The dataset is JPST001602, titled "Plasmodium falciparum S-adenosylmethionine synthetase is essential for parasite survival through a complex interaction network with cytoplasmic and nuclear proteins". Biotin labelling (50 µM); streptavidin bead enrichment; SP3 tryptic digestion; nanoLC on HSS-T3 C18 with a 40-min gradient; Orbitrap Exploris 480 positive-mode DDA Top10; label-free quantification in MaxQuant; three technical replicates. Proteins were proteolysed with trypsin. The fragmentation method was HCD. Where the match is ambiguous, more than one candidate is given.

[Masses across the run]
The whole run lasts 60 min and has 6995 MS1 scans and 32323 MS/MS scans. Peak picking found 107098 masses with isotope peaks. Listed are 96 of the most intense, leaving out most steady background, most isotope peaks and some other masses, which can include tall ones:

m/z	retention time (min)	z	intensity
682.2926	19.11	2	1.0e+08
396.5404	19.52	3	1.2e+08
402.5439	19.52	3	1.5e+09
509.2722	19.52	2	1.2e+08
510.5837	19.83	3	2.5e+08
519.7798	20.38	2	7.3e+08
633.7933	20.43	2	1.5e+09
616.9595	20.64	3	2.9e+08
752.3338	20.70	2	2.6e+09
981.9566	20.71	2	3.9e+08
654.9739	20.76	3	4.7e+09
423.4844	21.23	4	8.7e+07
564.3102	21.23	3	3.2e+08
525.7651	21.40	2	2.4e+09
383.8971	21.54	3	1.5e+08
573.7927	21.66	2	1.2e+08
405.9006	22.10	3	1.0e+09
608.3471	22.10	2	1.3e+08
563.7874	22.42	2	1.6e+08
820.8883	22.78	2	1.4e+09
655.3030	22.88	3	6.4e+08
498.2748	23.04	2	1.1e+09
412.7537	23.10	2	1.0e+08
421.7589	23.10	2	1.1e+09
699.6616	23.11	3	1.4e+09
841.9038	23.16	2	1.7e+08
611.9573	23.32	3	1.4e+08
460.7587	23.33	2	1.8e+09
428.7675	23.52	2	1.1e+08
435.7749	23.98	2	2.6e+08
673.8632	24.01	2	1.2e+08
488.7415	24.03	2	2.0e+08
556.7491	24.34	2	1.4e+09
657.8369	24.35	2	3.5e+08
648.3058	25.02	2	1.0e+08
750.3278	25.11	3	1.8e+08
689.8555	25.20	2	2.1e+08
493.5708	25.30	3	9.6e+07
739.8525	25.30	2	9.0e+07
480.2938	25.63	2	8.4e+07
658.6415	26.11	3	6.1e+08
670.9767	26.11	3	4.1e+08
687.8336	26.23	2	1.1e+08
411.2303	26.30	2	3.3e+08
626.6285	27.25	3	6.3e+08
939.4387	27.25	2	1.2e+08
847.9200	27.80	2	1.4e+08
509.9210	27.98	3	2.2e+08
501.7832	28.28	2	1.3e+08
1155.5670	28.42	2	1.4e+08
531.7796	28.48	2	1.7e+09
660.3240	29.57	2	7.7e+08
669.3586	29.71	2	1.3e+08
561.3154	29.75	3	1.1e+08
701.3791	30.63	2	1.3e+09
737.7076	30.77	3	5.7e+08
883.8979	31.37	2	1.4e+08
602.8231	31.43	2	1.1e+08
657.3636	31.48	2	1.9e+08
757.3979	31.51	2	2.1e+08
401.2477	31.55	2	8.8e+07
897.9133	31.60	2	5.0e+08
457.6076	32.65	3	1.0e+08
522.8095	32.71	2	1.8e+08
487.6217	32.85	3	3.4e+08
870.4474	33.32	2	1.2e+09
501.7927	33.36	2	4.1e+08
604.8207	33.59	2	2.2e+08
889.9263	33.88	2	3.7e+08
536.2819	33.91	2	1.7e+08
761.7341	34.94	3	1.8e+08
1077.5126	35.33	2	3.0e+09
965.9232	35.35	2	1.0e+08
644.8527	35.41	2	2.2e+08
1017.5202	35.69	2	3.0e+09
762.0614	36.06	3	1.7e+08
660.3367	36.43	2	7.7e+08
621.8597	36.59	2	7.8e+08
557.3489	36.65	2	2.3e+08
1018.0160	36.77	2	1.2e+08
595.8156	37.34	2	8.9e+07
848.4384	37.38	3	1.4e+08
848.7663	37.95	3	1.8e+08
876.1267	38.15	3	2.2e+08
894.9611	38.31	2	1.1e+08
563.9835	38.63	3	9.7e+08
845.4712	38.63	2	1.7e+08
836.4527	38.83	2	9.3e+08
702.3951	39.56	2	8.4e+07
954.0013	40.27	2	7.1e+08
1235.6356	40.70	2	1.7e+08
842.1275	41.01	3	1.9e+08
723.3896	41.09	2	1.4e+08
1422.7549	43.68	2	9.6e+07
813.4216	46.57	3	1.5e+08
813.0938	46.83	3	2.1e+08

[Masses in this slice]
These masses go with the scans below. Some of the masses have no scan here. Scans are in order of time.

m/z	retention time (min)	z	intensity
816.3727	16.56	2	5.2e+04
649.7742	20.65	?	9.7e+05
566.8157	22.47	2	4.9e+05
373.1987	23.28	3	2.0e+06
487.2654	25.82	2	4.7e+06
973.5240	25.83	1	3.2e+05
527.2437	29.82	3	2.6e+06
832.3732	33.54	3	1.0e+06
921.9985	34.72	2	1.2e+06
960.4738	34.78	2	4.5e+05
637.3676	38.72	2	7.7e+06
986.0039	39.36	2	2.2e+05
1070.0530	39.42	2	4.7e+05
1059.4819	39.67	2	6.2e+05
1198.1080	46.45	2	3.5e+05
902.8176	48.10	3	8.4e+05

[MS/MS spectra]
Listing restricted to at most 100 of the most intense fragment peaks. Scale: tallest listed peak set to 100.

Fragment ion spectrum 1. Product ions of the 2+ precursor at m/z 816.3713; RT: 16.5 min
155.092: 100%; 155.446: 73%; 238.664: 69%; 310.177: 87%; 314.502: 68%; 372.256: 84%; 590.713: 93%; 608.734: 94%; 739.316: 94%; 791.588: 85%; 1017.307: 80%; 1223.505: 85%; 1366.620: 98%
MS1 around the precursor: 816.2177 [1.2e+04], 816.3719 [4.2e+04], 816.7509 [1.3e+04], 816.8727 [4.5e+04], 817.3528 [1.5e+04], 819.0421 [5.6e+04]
Ions assigned: y2+ +YK at 310.177 | y11+ at 1366.620 | b10+ at 1223.505 | y12-NH3++ at 739.316
Candidate sequences:
1. HQDLEDQNQDVYK, probability 75%

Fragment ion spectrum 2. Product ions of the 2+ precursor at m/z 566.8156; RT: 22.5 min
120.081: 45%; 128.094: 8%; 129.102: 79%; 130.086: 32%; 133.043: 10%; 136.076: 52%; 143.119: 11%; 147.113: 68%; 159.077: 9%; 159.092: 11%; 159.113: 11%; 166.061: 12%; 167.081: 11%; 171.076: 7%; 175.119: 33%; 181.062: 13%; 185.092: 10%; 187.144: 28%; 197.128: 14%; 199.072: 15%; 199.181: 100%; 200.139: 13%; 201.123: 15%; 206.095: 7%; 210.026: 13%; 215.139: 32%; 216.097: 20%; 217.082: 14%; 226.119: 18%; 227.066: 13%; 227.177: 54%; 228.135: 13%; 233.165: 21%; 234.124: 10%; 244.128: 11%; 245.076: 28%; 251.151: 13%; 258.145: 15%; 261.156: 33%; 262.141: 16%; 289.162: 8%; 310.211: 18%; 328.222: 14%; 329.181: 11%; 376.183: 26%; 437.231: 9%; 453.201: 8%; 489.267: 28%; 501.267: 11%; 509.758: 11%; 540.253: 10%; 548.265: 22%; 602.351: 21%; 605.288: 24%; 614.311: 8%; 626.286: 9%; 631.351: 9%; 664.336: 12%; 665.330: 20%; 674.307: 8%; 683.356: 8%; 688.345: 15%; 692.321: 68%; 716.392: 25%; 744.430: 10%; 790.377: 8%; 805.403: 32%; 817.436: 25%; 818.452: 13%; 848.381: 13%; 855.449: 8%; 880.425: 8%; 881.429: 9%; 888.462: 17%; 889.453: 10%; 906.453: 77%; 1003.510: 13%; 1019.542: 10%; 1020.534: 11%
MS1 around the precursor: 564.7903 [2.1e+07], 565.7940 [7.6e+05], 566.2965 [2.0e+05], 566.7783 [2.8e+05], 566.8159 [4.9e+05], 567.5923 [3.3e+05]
Ions assigned: y1+ +K at 147.113 | y2+ +N at 261.156 | y5+ +SAE at 548.265 | y6+ +G at 605.288 | y7+ +S at 692.321 | y8+ +L at 805.403 | y9+ +T at 906.453 | y10+ +L at 1019.542 | b2+ +IL at 227.177 | b3+ +T at 328.222 | y1-H2O+ at 129.102 | y1-NH3+ at 130.086 | y2-NH3+ at 244.128 | y7-H2O+ at 674.307 | y10-H2O++ at 501.267 | b3-H2O+ at 310.211 | a2+ at 199.181 | internal GSA at 216.097 | internal LSG at 258.145
Candidate sequences:
1. ILTLSGSAENK, probability 99%

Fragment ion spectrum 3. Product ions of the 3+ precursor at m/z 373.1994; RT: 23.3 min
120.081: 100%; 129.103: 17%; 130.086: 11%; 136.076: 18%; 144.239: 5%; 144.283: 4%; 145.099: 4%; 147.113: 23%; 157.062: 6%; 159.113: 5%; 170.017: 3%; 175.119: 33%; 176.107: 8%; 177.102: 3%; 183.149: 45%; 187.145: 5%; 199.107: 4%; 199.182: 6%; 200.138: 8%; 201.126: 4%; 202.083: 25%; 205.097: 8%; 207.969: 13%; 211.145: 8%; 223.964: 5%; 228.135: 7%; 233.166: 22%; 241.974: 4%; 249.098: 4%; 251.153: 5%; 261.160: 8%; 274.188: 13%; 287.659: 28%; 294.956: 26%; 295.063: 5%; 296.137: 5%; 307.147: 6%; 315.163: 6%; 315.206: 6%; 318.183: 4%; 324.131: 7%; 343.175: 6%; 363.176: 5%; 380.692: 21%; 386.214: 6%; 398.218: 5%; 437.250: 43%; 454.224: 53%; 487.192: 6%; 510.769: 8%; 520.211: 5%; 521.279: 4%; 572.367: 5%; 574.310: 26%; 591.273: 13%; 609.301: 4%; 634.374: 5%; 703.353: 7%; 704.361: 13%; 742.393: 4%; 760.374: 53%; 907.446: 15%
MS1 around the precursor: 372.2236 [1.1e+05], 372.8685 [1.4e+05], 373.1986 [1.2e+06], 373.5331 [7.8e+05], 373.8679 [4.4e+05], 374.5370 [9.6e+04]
Ions assigned: y1+ +R at 175.119 | y2+ +V at 274.188 | y3+ +Y at 437.250 | y4+ +H at 574.310 | y4++ at 287.659 | y5+ +E at 703.353 | y6+ +G at 760.374 | y6++ at 380.692 | y7+ +F at 907.446 | y7++ at 454.224 | y8++ +L at 510.769 | b2+ +PL at 211.145 | y5-H2O++ at 343.175 | a2+ at 183.149 | internal FG-CO at 177.102 | internal FG at 205.097 | internal LF-CO at 233.166 | internal LF at 261.160 | internal LFG at 318.183 | internal GEH at 324.131 | internal GEHY at 487.192 | immonium F at 120.081 | immonium Y at 136.076
Candidate sequences:
1. PLFGEHYVR, probability 99%

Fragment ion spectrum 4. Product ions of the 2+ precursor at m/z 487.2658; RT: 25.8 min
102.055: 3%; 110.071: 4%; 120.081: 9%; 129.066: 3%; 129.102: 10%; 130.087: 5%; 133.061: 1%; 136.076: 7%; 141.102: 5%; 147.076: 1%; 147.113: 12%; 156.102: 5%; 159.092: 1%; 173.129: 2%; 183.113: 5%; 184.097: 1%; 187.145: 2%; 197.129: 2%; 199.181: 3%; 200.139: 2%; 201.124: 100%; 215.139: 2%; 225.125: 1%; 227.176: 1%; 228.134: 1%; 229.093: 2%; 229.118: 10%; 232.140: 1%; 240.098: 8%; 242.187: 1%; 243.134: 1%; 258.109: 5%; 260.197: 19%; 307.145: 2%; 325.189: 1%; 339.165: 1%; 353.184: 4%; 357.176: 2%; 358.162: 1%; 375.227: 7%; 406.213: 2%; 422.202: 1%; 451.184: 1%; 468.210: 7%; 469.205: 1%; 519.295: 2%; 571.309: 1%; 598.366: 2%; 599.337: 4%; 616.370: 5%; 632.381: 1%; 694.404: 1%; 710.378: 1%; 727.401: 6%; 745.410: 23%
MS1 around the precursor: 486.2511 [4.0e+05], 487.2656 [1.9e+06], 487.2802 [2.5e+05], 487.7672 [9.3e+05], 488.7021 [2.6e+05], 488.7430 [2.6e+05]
Ions assigned: y1+ +K at 147.113 | y2+ +I at 260.197 | y3+ +D at 375.227 | y5+ +QL at 616.370 | y6+ +E at 745.410 | b2+ +DI at 229.118 | b3+ +E at 358.162 | y1-H2O+ at 129.102 | y1-NH3+ at 130.087 | y2-H2O+ at 242.187 | y5-NH3+ at 599.337 | y6-H2O+ at 727.401 | b4-H2O+ at 468.210 | a2+ at 201.124 | internal IE-CO at 215.139 | internal IE-H2O at 225.125 | internal EQ-H2O at 240.098 | internal IE at 243.134 | internal EQ at 258.109 | internal QLD at 357.176 | immonium E at 102.055
Candidate sequences:
1. DIEQLDIK, probability 98%

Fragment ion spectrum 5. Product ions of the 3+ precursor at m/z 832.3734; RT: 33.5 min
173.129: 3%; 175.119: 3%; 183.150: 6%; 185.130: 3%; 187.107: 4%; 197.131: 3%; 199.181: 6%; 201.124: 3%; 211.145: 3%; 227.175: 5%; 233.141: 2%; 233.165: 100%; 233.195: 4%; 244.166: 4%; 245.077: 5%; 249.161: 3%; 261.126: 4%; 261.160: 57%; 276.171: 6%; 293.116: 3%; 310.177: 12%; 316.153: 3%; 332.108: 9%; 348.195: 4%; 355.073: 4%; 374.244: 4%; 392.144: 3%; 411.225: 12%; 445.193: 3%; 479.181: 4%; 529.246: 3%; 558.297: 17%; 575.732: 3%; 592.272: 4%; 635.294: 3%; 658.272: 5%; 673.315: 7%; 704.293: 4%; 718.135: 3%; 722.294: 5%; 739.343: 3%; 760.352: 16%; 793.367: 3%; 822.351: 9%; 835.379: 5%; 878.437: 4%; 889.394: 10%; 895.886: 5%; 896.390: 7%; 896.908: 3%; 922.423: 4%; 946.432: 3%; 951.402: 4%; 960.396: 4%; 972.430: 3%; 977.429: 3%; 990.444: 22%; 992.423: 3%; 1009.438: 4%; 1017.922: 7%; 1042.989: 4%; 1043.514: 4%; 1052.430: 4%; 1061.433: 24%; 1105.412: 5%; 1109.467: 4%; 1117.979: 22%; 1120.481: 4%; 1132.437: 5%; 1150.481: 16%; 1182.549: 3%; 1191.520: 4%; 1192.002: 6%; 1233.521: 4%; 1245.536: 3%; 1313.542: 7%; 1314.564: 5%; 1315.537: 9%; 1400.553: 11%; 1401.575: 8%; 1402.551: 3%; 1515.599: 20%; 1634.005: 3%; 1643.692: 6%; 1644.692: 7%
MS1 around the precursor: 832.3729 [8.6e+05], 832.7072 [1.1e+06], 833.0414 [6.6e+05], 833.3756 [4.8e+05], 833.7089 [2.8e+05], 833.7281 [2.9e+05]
Ions assigned: y2+ +YK at 310.177 | y3+ +T at 411.225 | y4+ +F at 558.297 | y5+ +D at 673.315 | y6+ +S at 760.352 | y7+ +E at 889.394 | y8+ +T at 990.444 | y9+ +C(+57.02) at 1150.481 | y9++ at 575.732 | y10+ +Y at 1313.542 | y11+ +S at 1400.553 | y12+ +D at 1515.599 | y13+ +K at 1643.692 | y13++ at 822.351 | y14++ +F at 895.886 | y15++ +E at 960.396 | y16++ +D at 1017.922 | y17++ +S at 1061.433 | y18++ +L at 1117.979 | y19++ +F at 1191.520 | b2+ +LF at 261.160 | b3+ +L at 374.244 | y8-H2O+ at 972.430 | y15-H2O++ at 951.402 | y17-H2O++ at 1052.430 | y18-NH3++ at 1109.467 | a2+ at 233.165 | internal LS-CO at 173.129 | internal LS at 201.124 | internal DE at 245.077 | internal FK at 276.171 | internal LSD at 316.153 | internal SDE at 332.108 | internal FLS at 348.195 | internal DEF at 392.144 | internal LSDE at 445.193 | internal SDEF at 479.181 | y14++ isotope at 896.390 | y13+ isotope at 1644.692
Candidate sequences:
1. LFLSDEFKDSYC(+57.02)TESDFTYK, probability 99%

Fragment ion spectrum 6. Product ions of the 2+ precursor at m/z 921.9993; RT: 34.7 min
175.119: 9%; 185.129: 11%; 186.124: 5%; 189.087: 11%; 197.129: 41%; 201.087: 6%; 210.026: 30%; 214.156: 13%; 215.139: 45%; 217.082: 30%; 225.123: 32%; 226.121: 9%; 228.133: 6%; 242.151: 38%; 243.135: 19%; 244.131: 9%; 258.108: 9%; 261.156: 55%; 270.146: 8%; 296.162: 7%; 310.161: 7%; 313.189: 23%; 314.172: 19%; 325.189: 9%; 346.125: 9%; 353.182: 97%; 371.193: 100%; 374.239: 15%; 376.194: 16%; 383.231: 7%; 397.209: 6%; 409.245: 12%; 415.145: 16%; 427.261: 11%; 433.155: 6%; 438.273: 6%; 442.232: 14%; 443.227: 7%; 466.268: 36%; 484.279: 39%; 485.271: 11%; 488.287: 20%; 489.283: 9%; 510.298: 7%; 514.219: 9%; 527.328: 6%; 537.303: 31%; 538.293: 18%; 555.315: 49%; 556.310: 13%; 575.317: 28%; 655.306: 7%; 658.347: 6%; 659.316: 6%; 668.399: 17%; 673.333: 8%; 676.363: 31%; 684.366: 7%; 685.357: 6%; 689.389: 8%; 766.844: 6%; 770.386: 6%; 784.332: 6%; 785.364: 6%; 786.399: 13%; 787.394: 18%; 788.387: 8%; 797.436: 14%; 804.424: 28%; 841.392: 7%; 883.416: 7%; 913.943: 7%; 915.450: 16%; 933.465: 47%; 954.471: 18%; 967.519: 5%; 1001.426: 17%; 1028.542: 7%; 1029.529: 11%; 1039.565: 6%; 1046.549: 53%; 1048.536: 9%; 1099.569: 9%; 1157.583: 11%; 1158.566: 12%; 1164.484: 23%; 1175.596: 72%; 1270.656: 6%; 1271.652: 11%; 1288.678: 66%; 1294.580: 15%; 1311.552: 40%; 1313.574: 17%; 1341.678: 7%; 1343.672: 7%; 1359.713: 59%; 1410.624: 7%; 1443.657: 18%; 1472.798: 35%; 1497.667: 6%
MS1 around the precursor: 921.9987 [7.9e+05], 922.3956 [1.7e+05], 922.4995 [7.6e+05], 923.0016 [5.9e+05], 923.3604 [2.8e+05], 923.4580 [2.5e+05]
Ions assigned: y2+ +NK at 261.156 | y3+ +I at 374.239 | y4+ +N at 488.287 | y5+ +S at 575.317 | y6+ +T at 676.363 | y7+ +Q at 804.424 | y8+ +E at 933.465 | y9+ +L at 1046.549 | y10+ +E at 1175.596 | y11+ +L at 1288.678 | y12+ +A at 1359.713 | y13+ +L at 1472.798 | b2+ +EI at 243.135 | b3+ +Q at 371.193 | b4+ +L at 484.279 | b5+ +A at 555.315 | b6+ +L at 668.399 | b7+ +E at 797.436 | b9+ +LE at 1039.565 | y2-NH3+ at 244.131 | y6-H2O+ at 658.347 | y7-NH3+ at 787.394 | y8-H2O+ at 915.450 | y9-H2O+ at 1028.542 | y9-NH3+ at 1029.529 | y10-H2O+ at 1157.583 | y10-NH3+ at 1158.566 | y11-H2O+ at 1270.656 | y11-NH3+ at 1271.652 | b2-H2O+ at 225.123 | b3-H2O+ at 353.182 | b4-H2O+ at 466.268 | b5-H2O+ at 537.303 | b5-NH3+ at 538.293 | a2+ at 215.139 | internal LA at 185.129 | internal TS at 189.087 | internal IQ-CO at 214.156 | internal NI at 228.133 | internal IQ at 242.151 | internal EQ at 258.108 | internal ALE-H2O at 296.162 | internal QLA at 313.189 | internal ALE at 314.172
Candidate sequences:
1. EIQLALELEQTSNINK, probability 99%

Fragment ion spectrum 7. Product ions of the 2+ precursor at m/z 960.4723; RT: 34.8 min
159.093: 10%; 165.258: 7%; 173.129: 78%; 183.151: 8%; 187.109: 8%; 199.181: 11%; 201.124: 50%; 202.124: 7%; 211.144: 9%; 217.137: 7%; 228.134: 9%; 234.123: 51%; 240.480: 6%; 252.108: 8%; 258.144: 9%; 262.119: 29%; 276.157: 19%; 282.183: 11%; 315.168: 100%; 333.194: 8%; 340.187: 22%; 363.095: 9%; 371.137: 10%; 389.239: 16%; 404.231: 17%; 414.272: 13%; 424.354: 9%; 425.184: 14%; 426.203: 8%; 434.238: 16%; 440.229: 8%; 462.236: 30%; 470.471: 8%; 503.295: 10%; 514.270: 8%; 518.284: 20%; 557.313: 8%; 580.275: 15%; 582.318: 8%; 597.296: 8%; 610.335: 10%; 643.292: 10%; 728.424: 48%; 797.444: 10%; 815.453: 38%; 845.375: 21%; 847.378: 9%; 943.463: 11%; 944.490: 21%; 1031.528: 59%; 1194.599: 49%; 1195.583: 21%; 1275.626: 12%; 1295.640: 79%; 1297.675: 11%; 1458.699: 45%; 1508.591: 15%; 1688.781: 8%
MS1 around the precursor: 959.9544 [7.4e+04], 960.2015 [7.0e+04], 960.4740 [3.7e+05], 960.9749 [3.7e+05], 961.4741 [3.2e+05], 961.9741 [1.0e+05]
Ions assigned: y2+ +EK at 276.157 | y3+ +I at 389.239 | y4+ +E at 518.284 | y6+ +PL at 728.424 | y7+ +S at 815.453 | y8+ +E at 944.490 | y9+ +S at 1031.528 | y10+ +Y at 1194.599 | y11+ +T at 1295.640 | y12+ +Y at 1458.699 | b2+ +SI at 201.124 | b3+ +N at 315.168 | b4+ +F at 462.236 | y2-H2O+ at 258.144 | y7-H2O+ at 797.444 | a2+ at 173.129 | a4+ at 434.238 | internal PL-CO at 183.151 | internal PL at 211.144 | internal IN at 228.134 | internal NF-CO at 234.123 | internal NF at 262.119 | internal PLE at 340.187 | internal NFY at 425.184 | internal PLEIE at 582.318 | b2+ isotope at 202.124
Candidate sequences:
1. SINFYTYSESPLEIEK, probability 99%

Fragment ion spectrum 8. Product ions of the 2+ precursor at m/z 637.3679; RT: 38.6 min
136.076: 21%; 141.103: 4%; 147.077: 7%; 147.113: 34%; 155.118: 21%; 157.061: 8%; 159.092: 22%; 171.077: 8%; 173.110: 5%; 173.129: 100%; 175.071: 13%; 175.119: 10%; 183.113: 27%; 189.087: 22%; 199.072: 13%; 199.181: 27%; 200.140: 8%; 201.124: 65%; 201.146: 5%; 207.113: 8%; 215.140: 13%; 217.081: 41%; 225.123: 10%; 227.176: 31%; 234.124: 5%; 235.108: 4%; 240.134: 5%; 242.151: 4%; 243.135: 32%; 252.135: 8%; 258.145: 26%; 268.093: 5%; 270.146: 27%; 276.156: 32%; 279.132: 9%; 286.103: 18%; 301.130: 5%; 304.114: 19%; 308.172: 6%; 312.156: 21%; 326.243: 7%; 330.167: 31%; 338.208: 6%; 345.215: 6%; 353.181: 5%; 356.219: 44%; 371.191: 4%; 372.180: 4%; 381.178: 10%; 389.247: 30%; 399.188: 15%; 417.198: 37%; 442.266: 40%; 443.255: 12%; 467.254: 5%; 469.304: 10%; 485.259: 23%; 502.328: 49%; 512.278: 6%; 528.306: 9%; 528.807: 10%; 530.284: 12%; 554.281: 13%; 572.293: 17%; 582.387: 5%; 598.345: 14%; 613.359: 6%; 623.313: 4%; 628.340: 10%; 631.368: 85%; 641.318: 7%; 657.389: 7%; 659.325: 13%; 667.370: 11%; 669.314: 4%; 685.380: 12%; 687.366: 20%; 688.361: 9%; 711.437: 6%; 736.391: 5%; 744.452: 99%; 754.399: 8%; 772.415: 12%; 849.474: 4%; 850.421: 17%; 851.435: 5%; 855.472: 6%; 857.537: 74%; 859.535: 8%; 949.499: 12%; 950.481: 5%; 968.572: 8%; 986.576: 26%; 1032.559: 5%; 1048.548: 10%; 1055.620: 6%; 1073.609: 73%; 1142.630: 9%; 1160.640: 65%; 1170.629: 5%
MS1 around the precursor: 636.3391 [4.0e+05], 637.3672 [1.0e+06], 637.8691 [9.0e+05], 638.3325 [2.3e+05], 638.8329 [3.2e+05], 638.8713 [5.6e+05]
Ions assigned: y1+ +K at 147.113 | y2+ +E at 276.156 | y3+ +L at 389.247 | y4+ +L at 502.328 | y5+ +E at 631.368 | y6+ +I at 744.452 | y7+ +L at 857.537 | y8+ +E at 986.576 | y9+ +S at 1073.609 | y10+ +S at 1160.640 | b2+ +LS at 201.124 | b4+ +SE at 417.198 | b5+ +L at 530.284 | b7+ +IE at 772.415 | y2-H2O+ at 258.145 | y5-H2O+ at 613.359 | y8-H2O+ at 968.572 | y9-H2O++ at 528.306 | y10-H2O+ at 1142.630 | b2-H2O+ at 183.113 | b3-H2O+ at 270.146 | b4-H2O+ at 399.188 | b5-H2O+ at 512.278 | b7-H2O+ at 754.399 | a2+ at 173.129 | internal SS-CO at 147.077 | internal SS-H2O at 157.061 | internal SS at 175.071 | internal SE-CO at 189.087 | internal SE-H2O at 199.072 | internal LI-CO at 199.181 | internal EL-CO at 215.140 | internal SE at 217.081 | internal EL-H2O at 225.123 | internal LI at 227.176 | internal EL at 243.135 | internal SSE-H2O at 286.103 | internal SSE at 304.114 | internal SEL-H2O at 312.156 | internal SEL at 330.167 | internal ELI-H2O at 338.208 | internal ELI at 356.219 | internal SELI at 443.255 | internal LIEL at 469.304 | internal ELIE at 485.259 | y9-H2O++ isotope at 528.807
Candidate sequences:
1. LSSELIELLEK, probability 99%

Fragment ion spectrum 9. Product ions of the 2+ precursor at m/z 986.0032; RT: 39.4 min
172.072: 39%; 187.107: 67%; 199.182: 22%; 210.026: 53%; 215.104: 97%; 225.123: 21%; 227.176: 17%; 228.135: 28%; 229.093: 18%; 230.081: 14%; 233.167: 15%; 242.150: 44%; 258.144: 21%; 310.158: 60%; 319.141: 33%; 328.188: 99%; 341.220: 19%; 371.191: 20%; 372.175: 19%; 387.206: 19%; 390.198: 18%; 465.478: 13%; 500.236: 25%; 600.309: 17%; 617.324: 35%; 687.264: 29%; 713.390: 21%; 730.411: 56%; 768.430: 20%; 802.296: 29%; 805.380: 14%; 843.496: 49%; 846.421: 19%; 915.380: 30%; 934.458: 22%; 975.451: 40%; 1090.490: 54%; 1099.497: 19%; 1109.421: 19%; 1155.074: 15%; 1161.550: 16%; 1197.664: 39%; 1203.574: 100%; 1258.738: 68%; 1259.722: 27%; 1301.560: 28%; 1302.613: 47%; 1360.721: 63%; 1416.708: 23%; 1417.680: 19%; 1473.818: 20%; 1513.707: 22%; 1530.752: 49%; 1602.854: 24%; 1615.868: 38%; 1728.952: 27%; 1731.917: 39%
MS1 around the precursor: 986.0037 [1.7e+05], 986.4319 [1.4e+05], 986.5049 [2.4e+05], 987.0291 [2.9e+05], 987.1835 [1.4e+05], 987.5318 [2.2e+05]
Ions assigned: y7+ at 846.421 | y8+ +E at 975.451 | y9+ +D at 1090.490 | y10+ +L at 1203.574 | y12+ +NV at 1416.708 | y13+ +N at 1530.752 | b2+ +DV at 215.104 | b3+ +L at 328.188 | b7+ at 768.430 | y6-H2O+ at 713.390 | y13-NH3+ at 1513.707 | a2+ at 187.107 | internal LLN at 341.220
Candidate sequences:
1. DVLLNNVLDEDENDLLK, probability 99%

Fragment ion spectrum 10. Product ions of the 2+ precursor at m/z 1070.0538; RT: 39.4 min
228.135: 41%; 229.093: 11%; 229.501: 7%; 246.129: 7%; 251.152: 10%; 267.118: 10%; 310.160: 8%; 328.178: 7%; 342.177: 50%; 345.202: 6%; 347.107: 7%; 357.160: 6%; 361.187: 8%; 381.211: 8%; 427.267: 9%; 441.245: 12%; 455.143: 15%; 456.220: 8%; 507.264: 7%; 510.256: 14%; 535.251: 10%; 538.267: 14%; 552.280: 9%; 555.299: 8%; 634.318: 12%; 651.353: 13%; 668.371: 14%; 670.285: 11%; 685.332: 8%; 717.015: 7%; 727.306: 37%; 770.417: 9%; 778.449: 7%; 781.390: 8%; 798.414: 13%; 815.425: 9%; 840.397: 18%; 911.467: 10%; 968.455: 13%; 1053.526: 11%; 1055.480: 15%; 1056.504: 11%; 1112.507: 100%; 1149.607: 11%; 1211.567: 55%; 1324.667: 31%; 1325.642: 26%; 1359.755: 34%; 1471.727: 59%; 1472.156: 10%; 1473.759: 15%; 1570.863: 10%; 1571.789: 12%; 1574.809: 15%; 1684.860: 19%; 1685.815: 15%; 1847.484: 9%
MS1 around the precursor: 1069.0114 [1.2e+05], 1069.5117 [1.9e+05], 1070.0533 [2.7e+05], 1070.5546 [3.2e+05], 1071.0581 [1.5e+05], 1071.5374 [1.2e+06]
Ions assigned: y3+ +YAK at 381.211 | y4+ +E at 510.256 | y5+ +C(+57.02) at 670.285 | y6+ +G at 727.306 | y7+ +L at 840.397 | y9+ +GA at 968.455 | y10+ +S at 1055.480 | y11+ +G at 1112.507 | y12+ +V at 1211.567 | y13+ +L at 1324.667 | y14+ +F at 1471.727 | y16+ +NV at 1684.860 | b2+ +LN at 228.135 | b3+ +N at 342.177 | b6+ +LNV at 668.371 | b7+ +F at 815.425 | b5-NH3+ at 552.280 | b6-NH3+ at 651.353 | b7-NH3+ at 798.414 | internal NN at 229.093 | internal NVF at 361.187 | internal NLNV at 441.245 | internal NNLN at 456.220
Candidate sequences:
1. LNNLNVFLVGSGALGC(+57.02)EYAK, probability 99%

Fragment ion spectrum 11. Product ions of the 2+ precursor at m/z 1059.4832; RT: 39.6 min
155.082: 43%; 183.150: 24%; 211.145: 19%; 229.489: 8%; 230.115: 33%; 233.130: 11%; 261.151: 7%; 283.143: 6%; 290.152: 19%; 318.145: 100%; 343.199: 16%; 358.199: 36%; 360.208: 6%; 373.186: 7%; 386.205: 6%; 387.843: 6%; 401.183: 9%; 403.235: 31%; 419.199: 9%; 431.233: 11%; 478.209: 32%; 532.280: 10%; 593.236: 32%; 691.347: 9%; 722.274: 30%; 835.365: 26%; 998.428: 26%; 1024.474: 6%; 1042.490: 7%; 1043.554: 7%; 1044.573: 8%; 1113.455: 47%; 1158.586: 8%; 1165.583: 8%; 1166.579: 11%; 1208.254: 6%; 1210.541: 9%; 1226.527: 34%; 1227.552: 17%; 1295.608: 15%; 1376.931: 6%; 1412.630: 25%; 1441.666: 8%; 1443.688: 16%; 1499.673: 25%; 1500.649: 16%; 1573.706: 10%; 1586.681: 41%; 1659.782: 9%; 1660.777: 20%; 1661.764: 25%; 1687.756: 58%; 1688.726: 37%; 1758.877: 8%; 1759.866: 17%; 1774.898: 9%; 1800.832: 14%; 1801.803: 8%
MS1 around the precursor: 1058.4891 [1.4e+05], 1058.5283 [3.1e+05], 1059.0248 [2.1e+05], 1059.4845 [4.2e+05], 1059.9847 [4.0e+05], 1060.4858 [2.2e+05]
Ions assigned: y2+ +NK at 261.151 | y4+ +C(+57.02)G at 478.209 | y5+ +D at 593.236 | y6+ +E at 722.274 | y7+ +L at 835.365 | y8+ +Y at 998.428 | y9+ +D at 1113.455 | y10+ +I at 1226.527 | y11+ +W at 1412.630 | y12+ +S at 1499.673 | y13+ +S at 1586.681 | y14+ +T at 1687.756 | y15+ +I at 1800.832 | b2+ +GP at 155.082 | b3+ +Y at 318.145 | b4+ +I at 431.233 | b5+ +T at 532.280 | a3+ at 290.152 | a4+ at 403.235
Candidate sequences:
1. GPYITSSWIDYLEDC(+57.02)GNK, probability 99%

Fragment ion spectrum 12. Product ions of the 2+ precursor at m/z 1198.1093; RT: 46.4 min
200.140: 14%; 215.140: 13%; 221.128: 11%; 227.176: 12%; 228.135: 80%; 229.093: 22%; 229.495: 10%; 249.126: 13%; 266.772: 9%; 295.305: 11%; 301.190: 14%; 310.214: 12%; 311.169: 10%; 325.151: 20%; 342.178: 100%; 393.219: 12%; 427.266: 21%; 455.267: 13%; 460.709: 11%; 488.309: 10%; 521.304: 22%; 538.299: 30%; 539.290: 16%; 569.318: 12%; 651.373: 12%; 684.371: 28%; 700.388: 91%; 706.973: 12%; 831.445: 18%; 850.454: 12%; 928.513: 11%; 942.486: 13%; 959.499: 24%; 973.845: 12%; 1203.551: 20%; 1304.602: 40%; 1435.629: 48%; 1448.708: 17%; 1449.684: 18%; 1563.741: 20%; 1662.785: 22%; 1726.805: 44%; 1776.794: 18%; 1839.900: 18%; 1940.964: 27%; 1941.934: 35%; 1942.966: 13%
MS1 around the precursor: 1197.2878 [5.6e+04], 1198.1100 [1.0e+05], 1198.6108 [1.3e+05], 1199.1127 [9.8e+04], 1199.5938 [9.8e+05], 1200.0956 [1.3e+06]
Ions assigned: y4+ at 521.304 | y5+ +Y at 684.371 | y6+ +F at 831.445 | y7+ +Q at 959.499 | y11+ at 1448.708 | y12+ +D at 1563.741 | y13+ +Y at 1726.805 | y14+ +I at 1839.900 | y15+ +T at 1940.964 | b2+ +IN at 228.135 | b3+ +N at 342.178 | b4+ +I at 455.267 | y7-NH3+ at 942.486 | b3-NH3+ at 325.151 | b5-H2O+ at 538.299 | b5-NH3+ at 539.290 | b6-H2O+ at 651.373 | a2+ at 200.140 | a4+ at 427.266 | internal IT at 215.140 | internal NN at 229.093
Candidate sequences:
1. INNITIYDNDFIQFYNFIK, probability 99%

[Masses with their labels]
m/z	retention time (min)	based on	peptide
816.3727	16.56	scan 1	HQDLEDQNQDVYK (uncertain)
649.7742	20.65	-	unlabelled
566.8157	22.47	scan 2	ILTLSGSAENK
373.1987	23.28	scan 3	PLFGEHYVR
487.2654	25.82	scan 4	DIEQLDIK
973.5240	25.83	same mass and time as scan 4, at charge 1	DIEQLDIK
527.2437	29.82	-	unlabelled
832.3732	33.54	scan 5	LFLSDEFKDSYC(+57.02)TESDFTYK
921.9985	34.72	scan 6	EIQLALELEQTSNINK
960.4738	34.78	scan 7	SINFYTYSESPLEIEK
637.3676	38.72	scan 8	LSSELIELLEK
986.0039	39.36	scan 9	DVLLNNVLDEDENDLLK
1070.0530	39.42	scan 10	LNNLNVFLVGSGALGC(+57.02)EYAK
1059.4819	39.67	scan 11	GPYITSSWIDYLEDC(+57.02)GNK
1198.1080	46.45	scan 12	INNITIYDNDFIQFYNFIK
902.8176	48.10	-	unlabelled